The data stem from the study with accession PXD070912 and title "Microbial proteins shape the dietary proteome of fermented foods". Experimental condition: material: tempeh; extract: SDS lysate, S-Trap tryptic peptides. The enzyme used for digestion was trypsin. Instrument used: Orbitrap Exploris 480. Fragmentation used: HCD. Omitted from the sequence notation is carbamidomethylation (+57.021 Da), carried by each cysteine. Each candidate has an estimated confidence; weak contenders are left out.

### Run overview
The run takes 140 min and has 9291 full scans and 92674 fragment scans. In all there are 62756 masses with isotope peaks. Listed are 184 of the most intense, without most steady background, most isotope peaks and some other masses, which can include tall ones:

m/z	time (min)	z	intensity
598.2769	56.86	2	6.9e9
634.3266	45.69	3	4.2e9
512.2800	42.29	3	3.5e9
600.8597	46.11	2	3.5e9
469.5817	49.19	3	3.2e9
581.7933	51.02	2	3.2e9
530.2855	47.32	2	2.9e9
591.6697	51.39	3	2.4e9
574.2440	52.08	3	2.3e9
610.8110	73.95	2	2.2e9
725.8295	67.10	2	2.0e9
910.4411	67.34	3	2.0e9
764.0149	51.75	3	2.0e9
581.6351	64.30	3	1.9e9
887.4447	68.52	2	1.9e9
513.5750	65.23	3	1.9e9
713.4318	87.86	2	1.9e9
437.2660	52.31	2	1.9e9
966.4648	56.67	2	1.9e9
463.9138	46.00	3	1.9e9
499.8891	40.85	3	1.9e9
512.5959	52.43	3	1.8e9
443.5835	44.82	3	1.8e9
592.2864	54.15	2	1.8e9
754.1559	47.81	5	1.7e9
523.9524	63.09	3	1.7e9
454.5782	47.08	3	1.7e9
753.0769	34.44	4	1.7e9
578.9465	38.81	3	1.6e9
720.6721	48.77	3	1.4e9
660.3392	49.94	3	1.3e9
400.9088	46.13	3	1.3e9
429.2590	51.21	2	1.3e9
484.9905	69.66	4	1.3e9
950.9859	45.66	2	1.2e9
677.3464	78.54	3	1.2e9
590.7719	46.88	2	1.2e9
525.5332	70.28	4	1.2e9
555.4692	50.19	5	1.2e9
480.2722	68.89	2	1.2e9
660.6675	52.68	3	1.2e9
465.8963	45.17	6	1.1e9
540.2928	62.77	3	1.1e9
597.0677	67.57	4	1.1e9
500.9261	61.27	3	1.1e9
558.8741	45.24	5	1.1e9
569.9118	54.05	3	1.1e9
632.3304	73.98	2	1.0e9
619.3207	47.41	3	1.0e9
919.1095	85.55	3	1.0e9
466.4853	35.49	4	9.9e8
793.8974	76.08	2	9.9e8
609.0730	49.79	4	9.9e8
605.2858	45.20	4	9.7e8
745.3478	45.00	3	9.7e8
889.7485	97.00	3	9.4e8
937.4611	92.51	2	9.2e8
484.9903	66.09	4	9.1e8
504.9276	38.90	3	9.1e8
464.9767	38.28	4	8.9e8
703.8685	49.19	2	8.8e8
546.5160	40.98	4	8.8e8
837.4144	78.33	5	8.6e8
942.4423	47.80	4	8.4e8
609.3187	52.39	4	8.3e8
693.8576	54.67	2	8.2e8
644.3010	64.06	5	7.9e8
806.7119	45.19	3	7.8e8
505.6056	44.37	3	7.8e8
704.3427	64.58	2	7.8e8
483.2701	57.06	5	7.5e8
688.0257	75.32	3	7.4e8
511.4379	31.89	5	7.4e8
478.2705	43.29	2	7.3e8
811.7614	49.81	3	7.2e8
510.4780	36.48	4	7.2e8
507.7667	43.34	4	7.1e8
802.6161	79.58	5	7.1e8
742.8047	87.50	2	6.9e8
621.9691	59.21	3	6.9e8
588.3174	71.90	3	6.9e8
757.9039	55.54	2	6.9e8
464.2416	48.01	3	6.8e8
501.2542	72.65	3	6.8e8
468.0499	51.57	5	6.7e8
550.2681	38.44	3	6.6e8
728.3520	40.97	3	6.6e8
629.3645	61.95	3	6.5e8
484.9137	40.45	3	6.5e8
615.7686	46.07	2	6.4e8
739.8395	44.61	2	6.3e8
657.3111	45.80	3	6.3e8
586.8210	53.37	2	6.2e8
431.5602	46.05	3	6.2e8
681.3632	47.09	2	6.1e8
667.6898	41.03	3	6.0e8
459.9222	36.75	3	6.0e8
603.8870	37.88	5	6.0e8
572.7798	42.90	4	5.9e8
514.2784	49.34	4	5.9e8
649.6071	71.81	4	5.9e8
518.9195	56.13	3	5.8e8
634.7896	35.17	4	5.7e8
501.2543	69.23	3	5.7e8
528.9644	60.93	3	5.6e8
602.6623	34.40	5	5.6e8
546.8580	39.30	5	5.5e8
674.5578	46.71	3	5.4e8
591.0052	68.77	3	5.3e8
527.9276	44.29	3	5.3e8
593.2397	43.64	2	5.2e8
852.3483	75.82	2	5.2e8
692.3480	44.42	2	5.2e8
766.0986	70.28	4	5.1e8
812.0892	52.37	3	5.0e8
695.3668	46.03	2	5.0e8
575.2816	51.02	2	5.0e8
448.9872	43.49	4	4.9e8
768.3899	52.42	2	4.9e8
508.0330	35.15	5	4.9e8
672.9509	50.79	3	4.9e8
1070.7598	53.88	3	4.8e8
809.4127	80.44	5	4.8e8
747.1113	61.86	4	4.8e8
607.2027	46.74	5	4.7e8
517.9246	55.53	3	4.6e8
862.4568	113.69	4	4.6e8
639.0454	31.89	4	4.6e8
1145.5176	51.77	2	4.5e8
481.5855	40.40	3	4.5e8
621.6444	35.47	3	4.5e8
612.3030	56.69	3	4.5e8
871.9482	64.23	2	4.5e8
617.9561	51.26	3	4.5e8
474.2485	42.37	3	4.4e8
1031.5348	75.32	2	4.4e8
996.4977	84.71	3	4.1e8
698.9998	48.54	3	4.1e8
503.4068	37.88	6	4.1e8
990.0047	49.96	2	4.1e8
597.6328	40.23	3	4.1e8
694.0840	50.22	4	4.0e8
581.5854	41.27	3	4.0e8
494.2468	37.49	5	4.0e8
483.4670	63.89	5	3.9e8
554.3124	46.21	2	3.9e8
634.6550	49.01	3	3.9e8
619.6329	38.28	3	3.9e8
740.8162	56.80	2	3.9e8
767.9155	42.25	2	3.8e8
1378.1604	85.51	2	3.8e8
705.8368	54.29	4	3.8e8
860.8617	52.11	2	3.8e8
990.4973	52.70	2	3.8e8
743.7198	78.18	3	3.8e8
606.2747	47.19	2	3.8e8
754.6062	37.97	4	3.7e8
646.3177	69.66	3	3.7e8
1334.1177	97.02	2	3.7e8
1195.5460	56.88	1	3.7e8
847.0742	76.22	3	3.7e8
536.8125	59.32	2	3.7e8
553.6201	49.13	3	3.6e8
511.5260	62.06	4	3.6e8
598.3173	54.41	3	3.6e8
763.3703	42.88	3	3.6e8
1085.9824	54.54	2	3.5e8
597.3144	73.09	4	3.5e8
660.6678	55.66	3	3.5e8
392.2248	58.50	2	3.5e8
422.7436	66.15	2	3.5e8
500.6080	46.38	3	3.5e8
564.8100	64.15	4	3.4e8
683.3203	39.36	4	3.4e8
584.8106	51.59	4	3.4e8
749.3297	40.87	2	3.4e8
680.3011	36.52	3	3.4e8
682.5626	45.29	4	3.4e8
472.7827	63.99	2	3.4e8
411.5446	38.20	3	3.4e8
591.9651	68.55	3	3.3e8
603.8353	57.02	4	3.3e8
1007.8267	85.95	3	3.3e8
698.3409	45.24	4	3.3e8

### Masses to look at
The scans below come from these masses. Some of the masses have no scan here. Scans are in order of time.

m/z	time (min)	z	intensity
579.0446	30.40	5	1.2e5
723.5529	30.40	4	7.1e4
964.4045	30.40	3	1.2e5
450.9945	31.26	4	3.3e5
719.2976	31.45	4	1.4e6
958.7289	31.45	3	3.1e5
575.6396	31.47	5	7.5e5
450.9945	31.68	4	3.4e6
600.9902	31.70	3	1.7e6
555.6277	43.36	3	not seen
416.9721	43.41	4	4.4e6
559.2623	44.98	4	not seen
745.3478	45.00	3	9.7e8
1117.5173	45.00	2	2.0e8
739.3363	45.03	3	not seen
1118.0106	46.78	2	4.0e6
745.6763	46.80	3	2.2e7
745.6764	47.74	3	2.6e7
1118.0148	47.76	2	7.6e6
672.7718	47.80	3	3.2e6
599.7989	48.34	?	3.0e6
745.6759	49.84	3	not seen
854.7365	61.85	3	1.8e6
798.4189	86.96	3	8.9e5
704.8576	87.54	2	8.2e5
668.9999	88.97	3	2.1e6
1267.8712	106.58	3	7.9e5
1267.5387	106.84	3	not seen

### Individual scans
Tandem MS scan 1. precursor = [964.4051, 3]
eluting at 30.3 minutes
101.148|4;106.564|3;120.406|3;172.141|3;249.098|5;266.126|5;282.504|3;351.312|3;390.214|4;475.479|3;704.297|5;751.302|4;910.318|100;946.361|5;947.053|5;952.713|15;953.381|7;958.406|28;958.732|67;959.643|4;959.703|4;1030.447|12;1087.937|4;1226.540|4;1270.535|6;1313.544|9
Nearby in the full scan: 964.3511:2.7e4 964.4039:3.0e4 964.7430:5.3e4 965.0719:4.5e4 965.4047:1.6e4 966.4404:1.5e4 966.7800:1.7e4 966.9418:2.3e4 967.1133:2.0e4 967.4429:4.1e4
Peaks accounted for:
y3: 390.214
y12: 1270.535
y13²⁺: 704.297
y19²⁺: 1030.447
y25²⁺: 1313.544
b2: 266.126
b2-NH3: 249.098
prec-H2O³⁺: 958.406
prec-NH3³⁺: 958.732
Proposed peptide: QHSSGGYDGDTNKHHGTTGGYNDDTNR (prob. 60%); alternatively none of these (prob. 40%)

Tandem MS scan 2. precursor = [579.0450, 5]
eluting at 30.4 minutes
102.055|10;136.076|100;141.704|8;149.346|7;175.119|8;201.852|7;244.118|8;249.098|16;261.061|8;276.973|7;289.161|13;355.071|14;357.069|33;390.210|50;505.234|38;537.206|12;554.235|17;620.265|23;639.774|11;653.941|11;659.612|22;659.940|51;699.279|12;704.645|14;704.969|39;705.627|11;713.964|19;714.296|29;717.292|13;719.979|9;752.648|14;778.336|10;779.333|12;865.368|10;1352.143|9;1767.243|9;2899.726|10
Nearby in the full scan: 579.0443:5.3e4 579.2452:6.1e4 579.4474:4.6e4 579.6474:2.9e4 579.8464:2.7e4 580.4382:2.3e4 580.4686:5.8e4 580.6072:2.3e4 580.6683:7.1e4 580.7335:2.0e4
Peaks accounted for:
y1: 175.119
y2: 289.161
y3: 390.210
y4: 505.234
y5: 620.265
b6: 554.235
b7: 717.292
b21³⁺: 719.979
y4-H2O²⁺: 244.118
b2-NH3: 249.098
b6-NH3: 537.206
b7-H2O: 699.279
Imm-Y: 136.076
Proposed peptide: QHSSGGYDGDTNKHHGTTGGYNDDTNR (prob. 90%)

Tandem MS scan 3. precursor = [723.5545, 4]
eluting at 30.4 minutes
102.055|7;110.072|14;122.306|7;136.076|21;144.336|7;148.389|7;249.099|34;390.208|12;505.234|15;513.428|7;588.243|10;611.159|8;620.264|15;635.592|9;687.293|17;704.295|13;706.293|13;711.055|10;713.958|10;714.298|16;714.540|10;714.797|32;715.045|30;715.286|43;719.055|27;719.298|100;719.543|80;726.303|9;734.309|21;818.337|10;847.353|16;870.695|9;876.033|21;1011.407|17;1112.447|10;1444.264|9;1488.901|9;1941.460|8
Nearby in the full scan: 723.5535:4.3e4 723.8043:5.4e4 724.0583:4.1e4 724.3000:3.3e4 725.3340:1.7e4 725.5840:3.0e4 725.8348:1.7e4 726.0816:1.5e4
Same neutral mass as scan 2, in a different charge state and at about the same time. The peaks in common include scan 2's y3, y4 and y5.
Peaks accounted for:
y3: 390.208
y4: 505.234
y5: 620.264
y6: 734.309
y9: 1011.407
y10: 1112.447
y13²⁺: 704.295
y19³⁺: 687.293
y25³⁺: 876.033
b2-NH3: 249.099
prec-H2O⁴⁺: 719.055
prec-NH3⁴⁺: 719.298
Imm-H: 110.072
Imm-Y: 136.076
prec-NH3⁴⁺ M+1: 719.543
Proposed peptide: QHSSGGYDGDTNKHHGTTGGYNDDTNR (prob. 90%)

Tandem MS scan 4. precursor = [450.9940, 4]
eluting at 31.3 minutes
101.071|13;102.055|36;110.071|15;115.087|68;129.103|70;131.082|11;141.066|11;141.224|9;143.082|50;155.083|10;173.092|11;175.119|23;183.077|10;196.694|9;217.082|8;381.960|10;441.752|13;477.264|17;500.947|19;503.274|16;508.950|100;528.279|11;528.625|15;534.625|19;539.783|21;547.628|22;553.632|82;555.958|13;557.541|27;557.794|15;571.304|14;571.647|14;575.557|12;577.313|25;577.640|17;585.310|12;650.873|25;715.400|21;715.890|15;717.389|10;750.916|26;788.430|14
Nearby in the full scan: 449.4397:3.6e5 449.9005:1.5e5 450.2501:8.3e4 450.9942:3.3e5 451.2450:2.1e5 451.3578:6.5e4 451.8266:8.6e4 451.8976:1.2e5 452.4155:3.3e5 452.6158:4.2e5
Peaks accounted for:
y1: 175.119
y6: 717.389
y7: 788.430
y12²⁺: 650.873
y13²⁺: 715.400
y13³⁺: 477.264
y14²⁺: 750.916
y14³⁺: 500.947
y15³⁺: 534.625
y16³⁺: 553.632
y17³⁺: 577.313
b2: 143.082
a2: 115.087
int TA-H2O: 155.083
int TA: 173.092
Imm-E: 102.055
Proposed peptide: AAGTAEAAKNKAAEVKDR (prob. 99%)

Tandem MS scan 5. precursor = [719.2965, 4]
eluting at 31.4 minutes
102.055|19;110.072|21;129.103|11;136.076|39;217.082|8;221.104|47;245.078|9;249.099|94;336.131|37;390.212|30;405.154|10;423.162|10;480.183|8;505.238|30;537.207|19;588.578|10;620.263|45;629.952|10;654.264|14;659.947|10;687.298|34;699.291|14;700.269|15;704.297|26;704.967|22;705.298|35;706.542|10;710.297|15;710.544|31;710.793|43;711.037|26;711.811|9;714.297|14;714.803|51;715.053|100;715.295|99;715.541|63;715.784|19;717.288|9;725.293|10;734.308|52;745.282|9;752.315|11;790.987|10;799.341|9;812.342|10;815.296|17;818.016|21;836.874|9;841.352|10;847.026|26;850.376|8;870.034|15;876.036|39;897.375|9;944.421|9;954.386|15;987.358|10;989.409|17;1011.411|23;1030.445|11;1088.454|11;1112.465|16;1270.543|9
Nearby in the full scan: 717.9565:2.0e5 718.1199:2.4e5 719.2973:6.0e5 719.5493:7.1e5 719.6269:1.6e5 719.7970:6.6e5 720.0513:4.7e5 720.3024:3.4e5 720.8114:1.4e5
Compared with scan 2, the neutral mass is about 17.03 Da lighter. Recurring here: that scan's y3, y4 and y5. Moved by the same mass, divided by the ion's charge: that scan's b6 to 537.207, b7 to 700.269, b21³⁺ to 714.297.
Peaks accounted for:
y3: 390.212
y4: 505.238
y5: 620.263
y6: 734.308
y7: 897.375
y8: 954.386
y9: 1011.411
y10: 1112.465
y12: 1270.543
y13²⁺: 704.297
y15²⁺: 836.874
y17²⁺: 944.421
y17³⁺: 629.952
y19²⁺: 1030.445
y19³⁺: 687.298
y23³⁺: 818.016
y24³⁺: 847.026
y25³⁺: 876.036
b2: 249.099
b3: 336.131
b4: 423.162
b5: 480.183
b6: 537.207
b7: 700.269
b8: 815.296
b10: 987.358
b20²⁺: 989.409
b20³⁺: 659.947
b21³⁺: 714.297
b22³⁺: 752.315
y6-NH3: 717.288
b4-H2O: 405.154
b14-H2O²⁺: 725.293
a2: 221.104
prec-H2O⁴⁺: 714.803
prec-NH3⁴⁺: 715.053
int DT: 217.082
Imm-H: 110.072
Imm-Y: 136.076
Proposed peptide: [Gln->pyro-Glu]-QHSSGGYDGDTNKHHGTTGGYNDDTNR (prob. 99%)

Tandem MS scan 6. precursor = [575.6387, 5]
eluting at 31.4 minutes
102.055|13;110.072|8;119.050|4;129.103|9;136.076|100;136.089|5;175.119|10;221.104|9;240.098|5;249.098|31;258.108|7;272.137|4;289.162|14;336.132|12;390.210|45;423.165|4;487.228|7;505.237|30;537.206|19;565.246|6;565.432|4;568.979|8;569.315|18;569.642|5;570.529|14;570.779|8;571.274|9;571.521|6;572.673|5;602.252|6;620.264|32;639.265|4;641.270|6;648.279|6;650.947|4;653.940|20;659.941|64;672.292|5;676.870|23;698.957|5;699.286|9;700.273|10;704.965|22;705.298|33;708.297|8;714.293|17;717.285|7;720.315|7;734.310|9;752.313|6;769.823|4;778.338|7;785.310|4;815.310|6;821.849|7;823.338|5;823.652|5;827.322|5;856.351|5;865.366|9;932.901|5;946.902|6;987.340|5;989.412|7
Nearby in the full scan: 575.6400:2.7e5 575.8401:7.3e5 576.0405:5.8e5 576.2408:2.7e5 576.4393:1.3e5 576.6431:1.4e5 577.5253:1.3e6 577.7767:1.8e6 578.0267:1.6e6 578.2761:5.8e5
The same neutral mass as scan 5, in a different charge state and at about the same time. Recurring here: that scan's b20²⁺, b20³⁺, b21³⁺, b22³⁺, y3, y4, y5 and y6.
Peaks accounted for:
y1: 175.119
y2: 289.162
y3: 390.210
y4: 505.237
y5: 620.264
y6: 734.310
b2: 249.098
b3: 336.132
b4: 423.165
b6: 537.206
b7: 700.273
b8: 815.310
b10: 987.340
b20²⁺: 989.412
b20³⁺: 659.941
b21³⁺: 714.293
b22³⁺: 752.313
y2-NH3: 272.137
y4-H2O: 487.228
y5-H2O: 602.252
y6-NH3: 717.285
a2: 221.104
Imm-H: 110.072
Imm-Y: 136.076
Proposed peptide: [Gln->pyro-Glu]-QHSSGGYDGDTNKHHGTTGGYNDDTNR (prob. 99%)

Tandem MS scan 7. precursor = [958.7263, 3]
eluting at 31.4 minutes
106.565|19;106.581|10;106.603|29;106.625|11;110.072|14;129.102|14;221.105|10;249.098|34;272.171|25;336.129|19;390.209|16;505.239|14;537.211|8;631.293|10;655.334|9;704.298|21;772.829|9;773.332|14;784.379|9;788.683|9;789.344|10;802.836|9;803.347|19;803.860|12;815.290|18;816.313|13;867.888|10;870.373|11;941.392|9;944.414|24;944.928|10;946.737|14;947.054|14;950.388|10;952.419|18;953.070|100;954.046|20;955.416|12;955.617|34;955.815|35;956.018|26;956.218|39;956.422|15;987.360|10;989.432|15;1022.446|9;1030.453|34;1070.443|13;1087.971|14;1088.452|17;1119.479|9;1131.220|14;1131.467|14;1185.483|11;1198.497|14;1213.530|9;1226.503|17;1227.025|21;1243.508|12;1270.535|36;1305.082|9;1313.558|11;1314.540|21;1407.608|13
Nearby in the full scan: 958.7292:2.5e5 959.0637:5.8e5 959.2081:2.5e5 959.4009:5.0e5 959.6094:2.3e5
Same neutral mass as scan 6, in a different charge state and at about the same time. The peaks in common include scan 6's b2, b3, b6, b8, b10, b20²⁺, y3 and y4.
Peaks accounted for:
y3: 390.209
y4: 505.239
y11: 1213.530
y12: 1270.535
y13: 1407.608
y13²⁺: 704.298
y14²⁺: 772.829
y17²⁺: 944.414
y19²⁺: 1030.453
y20²⁺: 1087.971
y23²⁺: 1226.503
y25²⁺: 1313.558
b2: 249.098
b3: 336.129
b6: 537.211
b8: 815.290
b10: 987.360
b15²⁺: 802.836
b20²⁺: 989.432
b23²⁺: 1185.483
a2: 221.105
prec-NH3³⁺: 953.070
Imm-H: 110.072
y14²⁺ M+1: 773.332
Proposed peptide: [Gln->pyro-Glu]-QHSSGGYDGDTNKHHGTTGGYNDDTNR (prob. 99%)

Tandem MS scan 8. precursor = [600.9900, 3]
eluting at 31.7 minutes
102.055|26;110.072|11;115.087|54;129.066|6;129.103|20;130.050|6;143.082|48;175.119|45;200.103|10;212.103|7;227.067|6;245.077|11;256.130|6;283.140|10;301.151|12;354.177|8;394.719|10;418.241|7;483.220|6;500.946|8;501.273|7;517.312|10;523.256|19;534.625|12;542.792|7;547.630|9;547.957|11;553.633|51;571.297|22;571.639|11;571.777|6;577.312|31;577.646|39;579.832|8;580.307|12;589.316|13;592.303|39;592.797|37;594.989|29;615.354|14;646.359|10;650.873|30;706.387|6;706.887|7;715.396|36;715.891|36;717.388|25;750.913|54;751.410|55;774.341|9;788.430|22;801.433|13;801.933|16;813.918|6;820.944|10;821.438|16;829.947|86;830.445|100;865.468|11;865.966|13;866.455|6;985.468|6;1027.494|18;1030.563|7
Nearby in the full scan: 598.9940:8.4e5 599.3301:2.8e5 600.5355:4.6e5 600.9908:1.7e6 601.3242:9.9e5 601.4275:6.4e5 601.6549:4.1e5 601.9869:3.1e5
Same neutral mass as scan 4, at another charge and at about the same time. Shared peaks include scan 4's y6, y7, y12²⁺, y13²⁺, y14²⁺, y15³⁺, y16³⁺ and y17³⁺.
Peaks accounted for:
y1: 175.119
y3: 418.241
y4: 517.312
y5: 646.359
y6: 717.388
y7: 788.430
y7²⁺: 394.719
y9: 1030.563
y10²⁺: 579.832
y11²⁺: 615.354
y12²⁺: 650.873
y13²⁺: 715.396
y14²⁺: 750.913
y15²⁺: 801.433
y15³⁺: 534.625
y16²⁺: 829.947
y16³⁺: 553.633
y17²⁺: 865.468
y17³⁺: 577.312
b2: 143.082
b3: 200.103
b4: 301.151
b12²⁺: 542.792
b17²⁺: 813.918
y13-H2O²⁺: 706.387
y13-NH3²⁺: 706.887
y16-H2O²⁺: 820.944
y16-NH3²⁺: 821.438
b4-H2O: 283.140
b5-H2O: 354.177
b6-H2O: 483.220
a2: 115.087
prec-H2O³⁺: 594.989
int AG: 129.066
Imm-E: 102.055
y17³⁺ M+1: 577.646
y14²⁺ M+1: 751.410
y15²⁺ M+1: 801.933
y16²⁺ M+1: 830.445
y17²⁺ M+1: 865.966
Proposed peptide: AAGTAEAAKNKAAEVKDR (prob. 99%)

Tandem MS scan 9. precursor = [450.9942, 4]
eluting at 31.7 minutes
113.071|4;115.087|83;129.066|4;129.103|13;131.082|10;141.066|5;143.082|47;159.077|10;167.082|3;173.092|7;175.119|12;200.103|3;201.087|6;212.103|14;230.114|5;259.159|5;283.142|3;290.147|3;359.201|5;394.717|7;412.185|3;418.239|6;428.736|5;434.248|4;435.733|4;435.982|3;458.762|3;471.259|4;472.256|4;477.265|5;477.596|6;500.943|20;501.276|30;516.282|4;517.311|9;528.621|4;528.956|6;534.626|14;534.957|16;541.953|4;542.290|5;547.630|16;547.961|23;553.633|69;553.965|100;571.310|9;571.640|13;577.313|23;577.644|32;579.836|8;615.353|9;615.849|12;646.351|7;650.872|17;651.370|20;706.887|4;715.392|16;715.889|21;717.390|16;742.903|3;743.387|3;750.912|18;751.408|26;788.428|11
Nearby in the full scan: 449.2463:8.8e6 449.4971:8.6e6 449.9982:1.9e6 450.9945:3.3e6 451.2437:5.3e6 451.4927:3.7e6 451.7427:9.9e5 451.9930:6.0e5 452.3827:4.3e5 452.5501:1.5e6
The same neutral mass as scan 8, in a different charge state and at about the same time. Recurring here: scan 8's y10²⁺, y11²⁺, y12²⁺, y13²⁺, y14²⁺, y15³⁺, y16³⁺ and y17³⁺.
Peaks accounted for:
y1: 175.119
y2: 290.147
y3: 418.239
y4: 517.311
y4²⁺: 259.159
y5: 646.351
y6: 717.390
y6²⁺: 359.201
y7: 788.428
y7²⁺: 394.717
y8²⁺: 458.762
y10²⁺: 579.836
y11²⁺: 615.353
y12²⁺: 650.872
y12³⁺: 434.248
y13²⁺: 715.392
y13³⁺: 477.265
y14²⁺: 750.912
y14³⁺: 500.943
y15³⁺: 534.626
y16³⁺: 553.633
y17³⁺: 577.313
b2: 143.082
b3: 200.103
b4-H2O: 283.142
a2: 115.087
int AG: 129.066
int GT-CO: 131.082
int GT-H2O: 141.066
int GT: 159.077
int TA: 173.092
int AE: 201.087
int AGT-H2O: 212.103
int AGT: 230.114
y13³⁺ M+1: 477.596
y14³⁺ M+1: 501.276
y15³⁺ M+1: 534.957
y16³⁺ M+1: 553.965
y17³⁺ M+1: 577.644
y11²⁺ M+1: 615.849
y12²⁺ M+1: 651.370
y13²⁺ M+1: 715.889
y14²⁺ M+1: 751.408
Proposed peptide: AAGTAEAAKNKAAEVKDR (prob. 99%)

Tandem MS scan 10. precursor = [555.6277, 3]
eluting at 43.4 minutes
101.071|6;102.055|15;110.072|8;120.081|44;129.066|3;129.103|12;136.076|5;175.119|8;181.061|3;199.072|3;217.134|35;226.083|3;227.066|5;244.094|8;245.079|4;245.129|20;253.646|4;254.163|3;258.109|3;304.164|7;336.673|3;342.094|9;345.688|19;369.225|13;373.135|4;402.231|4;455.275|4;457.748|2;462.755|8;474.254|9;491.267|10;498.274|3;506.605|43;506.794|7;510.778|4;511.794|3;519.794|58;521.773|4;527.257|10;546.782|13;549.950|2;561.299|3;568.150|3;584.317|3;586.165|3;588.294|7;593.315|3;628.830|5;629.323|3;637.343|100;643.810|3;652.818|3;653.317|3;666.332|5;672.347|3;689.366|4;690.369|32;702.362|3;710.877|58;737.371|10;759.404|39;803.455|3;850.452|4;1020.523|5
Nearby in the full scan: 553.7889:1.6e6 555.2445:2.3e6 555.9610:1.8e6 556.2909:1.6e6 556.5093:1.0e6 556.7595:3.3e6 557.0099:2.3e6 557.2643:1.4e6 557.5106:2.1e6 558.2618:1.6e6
Peaks accounted for:
y1: 175.119
y2: 304.164
y4: 561.299
y5: 689.366
y8: 1020.523
y10²⁺: 637.343
y11²⁺: 710.877
y11³⁺: 474.254
y12²⁺: 759.404
y12³⁺: 506.605
b2: 245.129
y5-NH3²⁺: 336.673
y10-NH3²⁺: 628.830
y11-NH3²⁺: 702.362
b12-NH3²⁺: 737.371
a2: 217.134
prec-NH3³⁺: 549.950
int PR: 254.163
Imm-Q: 101.071
Imm-E: 102.055
Imm-H: 110.072
Imm-F: 120.081
Proposed peptide: FPFPRPPHQKEER (prob. 99%)

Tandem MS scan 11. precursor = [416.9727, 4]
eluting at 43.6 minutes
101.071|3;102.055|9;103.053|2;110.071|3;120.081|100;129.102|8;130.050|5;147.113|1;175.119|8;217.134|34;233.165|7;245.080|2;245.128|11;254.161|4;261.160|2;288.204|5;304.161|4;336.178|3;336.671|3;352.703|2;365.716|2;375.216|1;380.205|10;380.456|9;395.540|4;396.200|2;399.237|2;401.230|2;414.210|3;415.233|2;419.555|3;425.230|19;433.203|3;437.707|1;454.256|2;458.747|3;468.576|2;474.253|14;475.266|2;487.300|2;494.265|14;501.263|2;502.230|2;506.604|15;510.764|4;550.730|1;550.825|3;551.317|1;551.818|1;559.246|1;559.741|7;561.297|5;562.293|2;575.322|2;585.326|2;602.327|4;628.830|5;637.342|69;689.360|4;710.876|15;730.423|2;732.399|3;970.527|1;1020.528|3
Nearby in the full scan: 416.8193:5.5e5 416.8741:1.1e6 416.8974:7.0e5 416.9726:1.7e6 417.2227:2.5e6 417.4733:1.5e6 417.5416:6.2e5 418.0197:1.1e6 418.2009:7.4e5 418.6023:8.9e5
Same neutral mass as scan 10, in a different charge state and at about the same time. Recurring here: scan 10's y2, y4, y5, y8, y10²⁺, y11²⁺, y11³⁺ and y12³⁺.
Peaks accounted for:
y1: 175.119
y2: 304.161
y3: 433.203
y4: 561.297
y5: 689.360
y8: 1020.528
y8²⁺: 510.764
y10²⁺: 637.342
y10³⁺: 425.230
y11²⁺: 710.876
y11³⁺: 474.253
y12³⁺: 506.604
y12⁴⁺: 380.205
b2: 245.128
y5-H2O²⁺: 336.178
y5-NH3²⁺: 336.671
y10-NH3²⁺: 628.830
a2: 217.134
int PR: 254.161
int FPR: 401.230
int PRPPH: 585.326
Imm-Q: 101.071
Imm-E: 102.055
Imm-H: 110.071
Imm-F: 120.081
y12⁴⁺ M+1: 380.456
Proposed peptide: FPFPRPPHQKEER (prob. 99%)

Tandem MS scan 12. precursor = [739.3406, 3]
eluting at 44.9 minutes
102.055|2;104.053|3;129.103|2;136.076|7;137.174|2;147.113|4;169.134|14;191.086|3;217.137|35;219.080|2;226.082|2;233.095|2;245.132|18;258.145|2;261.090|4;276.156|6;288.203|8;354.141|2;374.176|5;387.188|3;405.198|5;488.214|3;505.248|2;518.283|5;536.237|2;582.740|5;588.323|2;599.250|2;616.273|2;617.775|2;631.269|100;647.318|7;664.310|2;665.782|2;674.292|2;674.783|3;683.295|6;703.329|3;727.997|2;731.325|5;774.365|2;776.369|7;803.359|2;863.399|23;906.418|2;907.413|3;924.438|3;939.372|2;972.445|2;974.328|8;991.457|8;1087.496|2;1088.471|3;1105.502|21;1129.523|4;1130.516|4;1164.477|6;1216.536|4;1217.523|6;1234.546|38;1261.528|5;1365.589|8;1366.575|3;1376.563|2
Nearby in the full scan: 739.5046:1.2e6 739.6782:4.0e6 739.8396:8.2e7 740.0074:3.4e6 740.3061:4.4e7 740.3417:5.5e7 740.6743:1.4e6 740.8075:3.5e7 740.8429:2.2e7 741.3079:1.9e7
Peaks accounted for:
y7: 703.329
y8: 774.365
y12: 1129.523
b7: 664.310
b9: 924.438
b10: 1087.496
y10-NH3: 972.445
b9-H2O: 906.418
b9-NH3: 907.413
Imm-Y: 136.076
Proposed peptide: QHGNIGGPYYGT[Dehydrated]NTADTGTGPR (prob. 25%); alternatively QHGNIGGPYYGTNT[Dehydrated]ADTGTGPR (prob. 10%); alternatively none of these (prob. 65%)
Too few site-determining ions to place the modification firmly.

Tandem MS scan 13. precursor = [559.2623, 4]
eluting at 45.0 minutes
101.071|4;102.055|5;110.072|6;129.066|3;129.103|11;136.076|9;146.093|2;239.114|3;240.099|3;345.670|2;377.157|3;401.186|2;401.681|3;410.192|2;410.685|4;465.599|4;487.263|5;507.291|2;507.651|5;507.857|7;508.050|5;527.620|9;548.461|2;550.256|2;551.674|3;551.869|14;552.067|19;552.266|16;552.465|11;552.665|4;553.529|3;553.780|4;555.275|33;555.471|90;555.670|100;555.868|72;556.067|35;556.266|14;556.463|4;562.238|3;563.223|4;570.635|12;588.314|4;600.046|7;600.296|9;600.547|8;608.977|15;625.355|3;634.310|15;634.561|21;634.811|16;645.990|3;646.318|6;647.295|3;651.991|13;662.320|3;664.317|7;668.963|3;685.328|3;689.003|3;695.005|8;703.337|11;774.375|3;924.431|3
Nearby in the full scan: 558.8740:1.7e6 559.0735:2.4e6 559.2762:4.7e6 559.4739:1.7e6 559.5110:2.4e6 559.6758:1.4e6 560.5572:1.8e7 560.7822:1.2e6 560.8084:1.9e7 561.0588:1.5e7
Peaks accounted for:
y5: 487.263
y6: 588.314
y7: 703.337
y8: 774.375
b7: 664.317
b9: 924.431
y7-H2O: 685.328
b7-NH3: 647.295
a1: 101.071
Imm-H: 110.072
Imm-Y: 136.076
Proposed peptide: QHGNIGGPYYGTNTADTGTGPR (prob. 90%)

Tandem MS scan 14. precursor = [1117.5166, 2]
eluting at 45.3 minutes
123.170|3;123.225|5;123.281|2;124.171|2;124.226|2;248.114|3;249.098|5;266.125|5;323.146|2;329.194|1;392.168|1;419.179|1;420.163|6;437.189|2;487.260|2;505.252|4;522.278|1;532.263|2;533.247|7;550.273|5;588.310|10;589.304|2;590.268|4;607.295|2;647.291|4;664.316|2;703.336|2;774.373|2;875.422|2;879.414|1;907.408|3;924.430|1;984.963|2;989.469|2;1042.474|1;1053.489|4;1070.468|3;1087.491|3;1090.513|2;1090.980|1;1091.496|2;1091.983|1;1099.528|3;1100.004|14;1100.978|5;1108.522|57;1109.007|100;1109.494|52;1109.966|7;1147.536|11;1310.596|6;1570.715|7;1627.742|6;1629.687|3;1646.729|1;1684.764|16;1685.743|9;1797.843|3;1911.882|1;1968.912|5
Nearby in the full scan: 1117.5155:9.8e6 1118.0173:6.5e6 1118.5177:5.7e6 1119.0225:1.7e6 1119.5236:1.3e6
Same neutral mass as scan 13, in a different charge state and at about the same time. Recurring here: that scan's b7, b9, y5, y6, y7 and y8.
Peaks accounted for:
y3: 329.194
y5: 487.260
y6: 588.310
y7: 703.336
y8: 774.373
y9: 875.422
y10: 989.469
y11: 1090.513
y12: 1147.536
y13: 1310.596
y15: 1570.715
y16: 1627.742
y17: 1684.764
y18: 1797.843
y19: 1911.882
y20: 1968.912
y20²⁺: 984.963
y21²⁺: 1053.489
b2: 266.125
b3: 323.146
b4: 437.189
b5: 550.273
b6: 607.295
b7: 664.316
b9: 924.430
b10: 1087.491
b16: 1646.729
b2-H2O: 248.114
b2-NH3: 249.098
b4-H2O: 419.179
b4-NH3: 420.163
b5-H2O: 532.263
b5-NH3: 533.247
b6-NH3: 590.268
b7-NH3: 647.291
b9-NH3: 907.408
b10-NH3: 1070.468
b16-NH3: 1629.687
a5: 522.278
prec-NH3²⁺: 1109.007
Proposed peptide: QHGNIGGPYYGTNTADTGTGPR (prob. 99%)

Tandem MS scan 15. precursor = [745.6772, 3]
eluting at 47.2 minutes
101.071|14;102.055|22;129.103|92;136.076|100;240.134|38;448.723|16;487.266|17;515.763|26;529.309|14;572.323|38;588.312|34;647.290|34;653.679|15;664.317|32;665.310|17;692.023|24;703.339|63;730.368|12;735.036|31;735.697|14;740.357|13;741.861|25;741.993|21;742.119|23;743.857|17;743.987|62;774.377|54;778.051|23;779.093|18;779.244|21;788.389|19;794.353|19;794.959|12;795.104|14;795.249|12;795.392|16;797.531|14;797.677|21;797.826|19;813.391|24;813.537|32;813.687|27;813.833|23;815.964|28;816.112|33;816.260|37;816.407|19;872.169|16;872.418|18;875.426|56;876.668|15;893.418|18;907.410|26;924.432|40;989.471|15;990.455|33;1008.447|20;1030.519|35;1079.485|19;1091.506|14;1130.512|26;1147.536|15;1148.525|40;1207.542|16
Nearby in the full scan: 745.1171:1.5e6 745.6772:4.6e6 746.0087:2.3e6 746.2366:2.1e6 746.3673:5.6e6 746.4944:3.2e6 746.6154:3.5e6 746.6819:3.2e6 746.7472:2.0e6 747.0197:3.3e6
Compared with scan 13, this peptide measures about 0.99 Da heavier. The peaks in common include scan 13's b7, b9, y5, y6, y7 and y8.
Peaks accounted for:
y5: 487.266
y6: 588.312
y7: 703.339
y8: 774.377
y9: 875.426
y10: 990.455
y11: 1091.506
y12: 1148.525
b7: 664.317
b9: 924.432
y12-H2O: 1130.512
b7-NH3: 647.290
b9-NH3: 907.410
a1: 101.071
Imm-Y: 136.076
Proposed peptide: QHGNIGGPYYGTN[Deamidated]TADTGTGPR (prob. 85%); alternatively none of these (prob. 15%)

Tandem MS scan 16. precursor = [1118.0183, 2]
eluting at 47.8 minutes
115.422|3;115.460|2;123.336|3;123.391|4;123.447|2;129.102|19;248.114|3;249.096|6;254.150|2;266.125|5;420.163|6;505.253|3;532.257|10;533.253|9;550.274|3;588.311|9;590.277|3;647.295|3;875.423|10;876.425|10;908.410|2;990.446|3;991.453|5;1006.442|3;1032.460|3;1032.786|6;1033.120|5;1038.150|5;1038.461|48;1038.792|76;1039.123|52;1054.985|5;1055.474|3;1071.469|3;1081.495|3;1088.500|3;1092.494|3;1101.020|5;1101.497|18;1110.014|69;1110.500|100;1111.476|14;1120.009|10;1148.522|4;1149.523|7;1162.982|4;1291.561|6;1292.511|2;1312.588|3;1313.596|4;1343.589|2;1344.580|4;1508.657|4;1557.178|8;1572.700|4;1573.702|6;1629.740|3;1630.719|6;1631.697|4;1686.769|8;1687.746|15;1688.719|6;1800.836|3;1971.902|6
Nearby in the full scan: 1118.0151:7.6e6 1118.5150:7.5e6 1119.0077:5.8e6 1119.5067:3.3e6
Same neutral mass as scan 15, at another charge. The peaks in common include that scan's y6, y9, y10 and y12.
Peaks accounted for:
y6: 588.311
y9: 875.423
y10: 990.446
y12: 1148.522
b2: 266.125
b5: 550.274
b2-H2O: 248.114
b2-NH3: 249.096
b4-NH3: 420.163
b5-NH3: 533.253
b7-NH3: 647.295
y9 M+1: 876.425
Proposed peptide: QHGNIGGPYYGTN[Deamidated]TADTGTGPR (prob. 85%); alternatively QHGNIGGPYYGTNTADTGTGPR picked at isotope +1 (prob. 5%)
The 1 Da shift has two readings: isotope or deamidation.

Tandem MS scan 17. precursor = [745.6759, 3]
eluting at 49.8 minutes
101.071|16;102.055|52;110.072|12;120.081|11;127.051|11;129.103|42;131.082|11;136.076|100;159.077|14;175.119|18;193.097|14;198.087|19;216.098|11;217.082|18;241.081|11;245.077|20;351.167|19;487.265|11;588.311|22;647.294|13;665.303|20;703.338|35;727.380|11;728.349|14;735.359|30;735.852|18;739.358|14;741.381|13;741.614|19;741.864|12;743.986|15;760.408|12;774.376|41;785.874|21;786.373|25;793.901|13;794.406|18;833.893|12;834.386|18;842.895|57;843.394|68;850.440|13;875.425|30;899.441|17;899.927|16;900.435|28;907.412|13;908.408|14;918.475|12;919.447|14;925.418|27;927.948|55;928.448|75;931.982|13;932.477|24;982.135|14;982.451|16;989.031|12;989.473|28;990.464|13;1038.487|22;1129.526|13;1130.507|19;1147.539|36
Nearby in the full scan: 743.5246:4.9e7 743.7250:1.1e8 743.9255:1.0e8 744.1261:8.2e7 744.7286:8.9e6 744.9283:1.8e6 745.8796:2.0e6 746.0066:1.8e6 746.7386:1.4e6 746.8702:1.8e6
The same precursor as scan 15, but 3 min later. A modification may sit on another residue here, which would move the fragments between the two sites. The peaks in common include scan 15's y5, y6, y7, y8 and y9.
Peaks accounted for:
y1: 175.119
y5: 487.265
y6: 588.311
y7: 703.338
y8: 774.376
y9: 875.425
y10: 989.473
y12: 1147.539
b7: 665.303
b9: 925.418
y12-H2O: 1129.526
y12-NH3: 1130.507
b7-H2O: 647.294
b9-H2O: 907.412
a1: 101.071
int GTG-H2O: 198.087
int GTG: 216.098
Imm-H: 110.072
Imm-Y: 136.076
b9-H2O M+1: 908.408
Proposed peptide: QHGN[Deamidated]IGGPYYGTNTADTGTGPR (prob. 60%); alternatively Q[Deamidated]HGNIGGPYYGTNTADTGTGPR (prob. 40%)
Too few site-determining ions to place the modification firmly.

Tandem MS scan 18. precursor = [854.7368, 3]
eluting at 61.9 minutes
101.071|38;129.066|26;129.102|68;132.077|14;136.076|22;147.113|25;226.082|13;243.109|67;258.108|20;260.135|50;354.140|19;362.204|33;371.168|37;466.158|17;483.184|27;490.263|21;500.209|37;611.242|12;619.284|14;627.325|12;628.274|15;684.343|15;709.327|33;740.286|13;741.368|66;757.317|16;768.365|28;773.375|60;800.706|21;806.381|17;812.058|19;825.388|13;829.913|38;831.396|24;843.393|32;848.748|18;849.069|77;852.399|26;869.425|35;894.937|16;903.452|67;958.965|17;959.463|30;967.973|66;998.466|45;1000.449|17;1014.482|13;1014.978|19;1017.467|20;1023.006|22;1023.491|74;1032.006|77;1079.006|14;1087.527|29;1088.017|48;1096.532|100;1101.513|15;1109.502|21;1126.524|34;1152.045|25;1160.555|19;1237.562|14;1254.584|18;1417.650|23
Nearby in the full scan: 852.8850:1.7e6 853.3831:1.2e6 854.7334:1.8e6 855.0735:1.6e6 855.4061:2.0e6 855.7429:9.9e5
Peaks accounted for:
y1: 147.113
y3: 362.204
y4: 490.263
y5: 627.325
y6: 684.343
y7: 741.368
y8: 869.425
y9: 998.466
y10: 1126.524
y11: 1254.584
y12: 1417.650
y12²⁺: 709.327
y13²⁺: 773.375
y14²⁺: 829.913
y15²⁺: 903.452
y16²⁺: 967.973
y17²⁺: 1032.006
y18²⁺: 1096.532
y19²⁺: 1160.555
y20³⁺: 812.058
b2: 129.066
b3: 243.109
b4: 371.168
b5: 500.209
b6: 628.274
b7: 757.317
b9: 1017.467
y1-H2O: 129.102
y8-NH3: 852.399
y10-NH3: 1109.502
y11-NH3: 1237.562
y11-NH3²⁺: 619.284
y15-NH3²⁺: 894.937
y16-H2O²⁺: 958.965
y16-NH3²⁺: 959.463
y17-H2O²⁺: 1023.006
y17-NH3²⁺: 1023.491
y18-H2O²⁺: 1087.527
y18-NH3²⁺: 1088.017
y19-NH3²⁺: 1152.045
b3-NH3: 226.082
b4-NH3: 354.140
b5-NH3: 483.184
b6-NH3: 611.242
b7-NH3: 740.286
a2: 101.071
prec-NH3³⁺: 849.069
int QE: 258.108
Imm-Y: 136.076
Proposed peptide: AGNQEQEFLKYQQEQGGHQSQK (prob. 99%)

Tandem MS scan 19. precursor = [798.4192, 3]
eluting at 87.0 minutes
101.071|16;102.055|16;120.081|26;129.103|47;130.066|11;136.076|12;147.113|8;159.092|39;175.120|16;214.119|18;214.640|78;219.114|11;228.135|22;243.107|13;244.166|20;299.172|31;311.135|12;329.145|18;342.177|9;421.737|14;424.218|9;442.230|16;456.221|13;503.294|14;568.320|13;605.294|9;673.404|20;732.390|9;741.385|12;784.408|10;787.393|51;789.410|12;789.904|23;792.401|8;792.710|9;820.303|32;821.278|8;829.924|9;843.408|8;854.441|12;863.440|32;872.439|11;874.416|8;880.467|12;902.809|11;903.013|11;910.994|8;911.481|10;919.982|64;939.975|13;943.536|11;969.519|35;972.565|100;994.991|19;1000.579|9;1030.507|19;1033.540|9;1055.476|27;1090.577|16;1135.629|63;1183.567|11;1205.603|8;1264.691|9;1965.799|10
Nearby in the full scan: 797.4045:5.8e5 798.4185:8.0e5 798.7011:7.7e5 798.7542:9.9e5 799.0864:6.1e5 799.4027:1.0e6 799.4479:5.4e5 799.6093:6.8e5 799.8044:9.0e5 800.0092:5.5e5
Peaks accounted for:
y1: 147.113
y2: 244.166
y9: 1000.579
y11: 1264.691
y13²⁺: 732.390
y14²⁺: 789.904
y15²⁺: 863.440
y16²⁺: 919.982
y17²⁺: 969.519
y18²⁺: 1033.540
y19²⁺: 1090.577
b2: 214.119
b4: 456.221
y1-H2O: 129.103
y15-H2O²⁺: 854.441
y16-NH3²⁺: 911.481
b3-NH3: 311.135
int NQV: 342.177
Imm-Q: 101.071
Imm-E: 102.055
Imm-F: 120.081
Imm-Y: 136.076
Proposed peptide: VNNQVLFDQATYDKLLSEAPK (prob. 99%)

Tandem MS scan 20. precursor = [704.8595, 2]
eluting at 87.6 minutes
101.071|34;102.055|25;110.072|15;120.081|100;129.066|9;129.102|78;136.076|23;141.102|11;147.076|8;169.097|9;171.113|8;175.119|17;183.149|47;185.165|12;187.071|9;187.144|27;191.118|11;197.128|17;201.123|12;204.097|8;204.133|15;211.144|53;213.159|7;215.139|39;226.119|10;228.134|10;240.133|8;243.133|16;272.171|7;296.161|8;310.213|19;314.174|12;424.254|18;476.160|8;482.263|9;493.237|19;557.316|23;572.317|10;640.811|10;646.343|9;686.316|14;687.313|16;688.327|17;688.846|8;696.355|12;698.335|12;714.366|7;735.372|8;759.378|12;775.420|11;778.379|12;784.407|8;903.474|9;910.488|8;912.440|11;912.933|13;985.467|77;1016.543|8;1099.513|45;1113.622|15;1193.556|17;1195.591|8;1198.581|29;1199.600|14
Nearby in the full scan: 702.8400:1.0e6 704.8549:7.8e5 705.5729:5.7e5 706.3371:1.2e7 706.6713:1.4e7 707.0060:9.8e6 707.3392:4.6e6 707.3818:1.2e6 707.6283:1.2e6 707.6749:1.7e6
Peaks accounted for:
y1: 175.119
y2: 272.171
y7: 759.378
y9: 985.467
y9²⁺: 493.237
y10: 1099.513
y11: 1198.581
b2: 211.144
b3: 310.213
b4: 424.254
a2: 183.149
prec-NH3²⁺: 696.355
Imm-Q: 101.071
Imm-E: 102.055
Proposed peptide: PLVNPESQQGSPR (prob. 99%)

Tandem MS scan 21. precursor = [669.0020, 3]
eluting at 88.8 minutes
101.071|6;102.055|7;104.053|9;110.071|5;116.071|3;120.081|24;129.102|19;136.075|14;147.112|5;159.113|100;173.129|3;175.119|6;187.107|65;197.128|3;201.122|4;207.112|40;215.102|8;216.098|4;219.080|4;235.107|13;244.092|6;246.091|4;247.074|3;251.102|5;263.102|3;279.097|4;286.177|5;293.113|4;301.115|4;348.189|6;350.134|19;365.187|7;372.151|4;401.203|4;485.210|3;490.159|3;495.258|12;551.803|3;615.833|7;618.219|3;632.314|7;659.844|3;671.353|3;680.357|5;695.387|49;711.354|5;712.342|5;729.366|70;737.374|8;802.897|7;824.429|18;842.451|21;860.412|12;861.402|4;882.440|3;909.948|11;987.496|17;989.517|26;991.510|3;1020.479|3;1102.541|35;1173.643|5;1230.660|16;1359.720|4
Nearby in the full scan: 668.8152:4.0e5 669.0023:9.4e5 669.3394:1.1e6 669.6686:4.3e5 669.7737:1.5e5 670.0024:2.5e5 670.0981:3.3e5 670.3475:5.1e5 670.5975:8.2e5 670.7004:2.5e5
Peaks accounted for:
y1: 147.112
y3: 348.189
y4: 495.258
y5: 632.314
y6: 729.366
y6²⁺: 365.187
y7: 842.451
y8: 989.517
y9²⁺: 551.803
y10: 1173.643
y11: 1230.660
y11²⁺: 615.833
y12: 1359.720
y12²⁺: 680.357
y13²⁺: 737.374
y14²⁺: 802.897
y15²⁺: 860.412
y16²⁺: 909.948
b2: 187.107
b3: 286.177
b4: 401.203
y1-H2O: 129.102
y6-H2O: 711.354
y6-NH3: 712.342
y7-H2O: 824.429
y12-H2O²⁺: 671.353
a2: 159.113
int VD: 215.102
int NE-CO: 216.098
int DM-CO: 219.080
int NE: 244.092
int MN: 246.091
int DM: 247.074
int NEG: 301.115
int NEGA: 372.151
int DMNE: 490.159
Imm-E: 102.055
Imm-M: 104.053
Imm-H: 110.071
Imm-F: 120.081
Proposed peptide: SVVDMNEGALFLPHFNSK (prob. 99%)

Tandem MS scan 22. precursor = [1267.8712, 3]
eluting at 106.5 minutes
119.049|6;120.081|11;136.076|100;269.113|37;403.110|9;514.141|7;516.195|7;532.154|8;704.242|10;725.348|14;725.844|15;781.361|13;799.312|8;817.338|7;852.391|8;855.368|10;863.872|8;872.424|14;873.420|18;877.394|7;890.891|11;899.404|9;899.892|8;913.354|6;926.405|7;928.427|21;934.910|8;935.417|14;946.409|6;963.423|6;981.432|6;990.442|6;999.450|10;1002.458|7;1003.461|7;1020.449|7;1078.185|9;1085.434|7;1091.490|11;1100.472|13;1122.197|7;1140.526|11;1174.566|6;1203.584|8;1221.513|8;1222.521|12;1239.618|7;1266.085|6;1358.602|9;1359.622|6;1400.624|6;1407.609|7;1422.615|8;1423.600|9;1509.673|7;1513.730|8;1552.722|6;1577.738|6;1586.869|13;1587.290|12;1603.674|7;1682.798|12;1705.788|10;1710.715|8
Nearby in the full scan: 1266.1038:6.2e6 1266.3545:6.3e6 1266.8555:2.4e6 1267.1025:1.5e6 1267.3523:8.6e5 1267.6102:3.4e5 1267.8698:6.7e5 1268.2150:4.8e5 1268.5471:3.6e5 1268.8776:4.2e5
Peaks accounted for:
y2: 269.113
y8: 913.354
y10: 1085.434
b7: 781.361
b8: 928.427
b10: 1140.526
b16²⁺: 899.892
b17²⁺: 935.417
b19²⁺: 999.450
b21²⁺: 1100.472
b23²⁺: 1222.521
b29²⁺: 1509.673
b33²⁺: 1710.715
b15-H2O²⁺: 855.368
b16-H2O²⁺: 890.891
b17-H2O²⁺: 926.405
b19-H2O²⁺: 990.442
b27-H2O²⁺: 1400.624
int GDDD: 403.110
Imm-F: 120.081
Imm-Y: 136.076
Proposed peptide: GFGSEFRFPDQNEN[Deamidated]TAAGASDPFSSVTAEGDDDLYS (prob. 35%); alternatively GFGSEFRFPDQN[Deamidated]ENTAAGASDPFSSVTAEGDDDLYS (prob. 35%); alternatively GFGSEFRFPDQ[Deamidated]NENTAAGASDPFSSVTAEGDDDLYS (prob. 10%); alternatively none of these (prob. 20%)
Too few site-determining ions to place the modification firmly.

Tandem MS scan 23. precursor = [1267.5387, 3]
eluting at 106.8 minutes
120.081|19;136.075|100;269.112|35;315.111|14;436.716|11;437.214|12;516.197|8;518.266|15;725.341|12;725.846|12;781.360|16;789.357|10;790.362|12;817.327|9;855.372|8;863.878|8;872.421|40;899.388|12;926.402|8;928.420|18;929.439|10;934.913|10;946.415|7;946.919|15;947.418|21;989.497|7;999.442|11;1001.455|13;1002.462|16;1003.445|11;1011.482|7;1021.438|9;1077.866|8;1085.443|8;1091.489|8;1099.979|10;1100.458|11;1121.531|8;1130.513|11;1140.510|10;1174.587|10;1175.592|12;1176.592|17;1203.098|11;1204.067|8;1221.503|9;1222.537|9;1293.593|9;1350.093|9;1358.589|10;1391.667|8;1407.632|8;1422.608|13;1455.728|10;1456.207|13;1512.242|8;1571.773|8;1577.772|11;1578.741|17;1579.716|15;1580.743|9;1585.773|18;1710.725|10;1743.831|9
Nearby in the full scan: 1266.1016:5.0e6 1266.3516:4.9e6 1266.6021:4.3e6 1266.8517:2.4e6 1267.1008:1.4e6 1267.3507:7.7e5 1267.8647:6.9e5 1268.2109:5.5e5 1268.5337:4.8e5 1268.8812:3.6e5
Peaks accounted for:
y2: 269.112
y10: 1085.443
b7: 781.360
b8: 928.420
b10: 1140.510
b15²⁺: 863.878
b16²⁺: 899.388
b17²⁺: 934.913
b21²⁺: 1099.979
b26²⁺: 1358.589
b15-NH3²⁺: 855.372
b17-NH3²⁺: 926.402
b26-NH3²⁺: 1350.093
Imm-F: 120.081
Imm-Y: 136.075
Proposed peptide: GFGSEFRFPDQNENTAAGASDPFSSVTAEGDDDLYS (prob. 90%)

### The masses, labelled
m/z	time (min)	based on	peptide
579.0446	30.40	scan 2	QHSSGGYDGDTNKHHGTTGGYNDDTNR
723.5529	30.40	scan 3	QHSSGGYDGDTNKHHGTTGGYNDDTNR
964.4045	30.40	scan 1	QHSSGGYDGDTNKHHGTTGGYNDDTNR (uncertain)
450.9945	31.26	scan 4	AAGTAEAAKNKAAEVKDR
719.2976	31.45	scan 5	[Gln->pyro-Glu]-QHSSGGYDGDTNKHHGTTGGYNDDTNR
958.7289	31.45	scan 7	[Gln->pyro-Glu]-QHSSGGYDGDTNKHHGTTGGYNDDTNR
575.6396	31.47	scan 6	[Gln->pyro-Glu]-QHSSGGYDGDTNKHHGTTGGYNDDTNR
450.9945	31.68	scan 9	AAGTAEAAKNKAAEVKDR
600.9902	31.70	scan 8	AAGTAEAAKNKAAEVKDR
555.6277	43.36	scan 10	FPFPRPPHQKEER
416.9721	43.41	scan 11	FPFPRPPHQKEER
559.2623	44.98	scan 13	QHGNIGGPYYGTNTADTGTGPR
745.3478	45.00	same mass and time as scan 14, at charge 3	QHGNIGGPYYGTNTADTGTGPR
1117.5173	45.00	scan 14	QHGNIGGPYYGTNTADTGTGPR
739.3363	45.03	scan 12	QHGNIGGPYYGT[Dehydrated]NTADTGTGPR (only a guess)
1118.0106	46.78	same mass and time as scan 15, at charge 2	QHGNIGGPYYGTN[Deamidated]TADTGTGPR
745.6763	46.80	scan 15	QHGNIGGPYYGTN[Deamidated]TADTGTGPR
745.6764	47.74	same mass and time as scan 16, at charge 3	QHGNIGGPYYGTN[Deamidated]TADTGTGPR
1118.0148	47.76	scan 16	QHGNIGGPYYGTN[Deamidated]TADTGTGPR
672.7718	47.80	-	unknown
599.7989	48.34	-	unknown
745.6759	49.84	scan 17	QHGN[Deamidated]IGGPYYGTNTADTGTGPR (site uncertain)
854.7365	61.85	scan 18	AGNQEQEFLKYQQEQGGHQSQK
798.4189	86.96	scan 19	VNNQVLFDQATYDKLLSEAPK
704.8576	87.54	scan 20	PLVNPESQQGSPR
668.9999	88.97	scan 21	SVVDMNEGALFLPHFNSK
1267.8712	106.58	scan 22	GFGSEFRFPDQNEN[Deamidated]TAAGASDPFSSVTAEGDDDLYS (only a guess)
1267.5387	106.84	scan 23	GFGSEFRFPDQNENTAAGASDPFSSVTAEGDDDLYS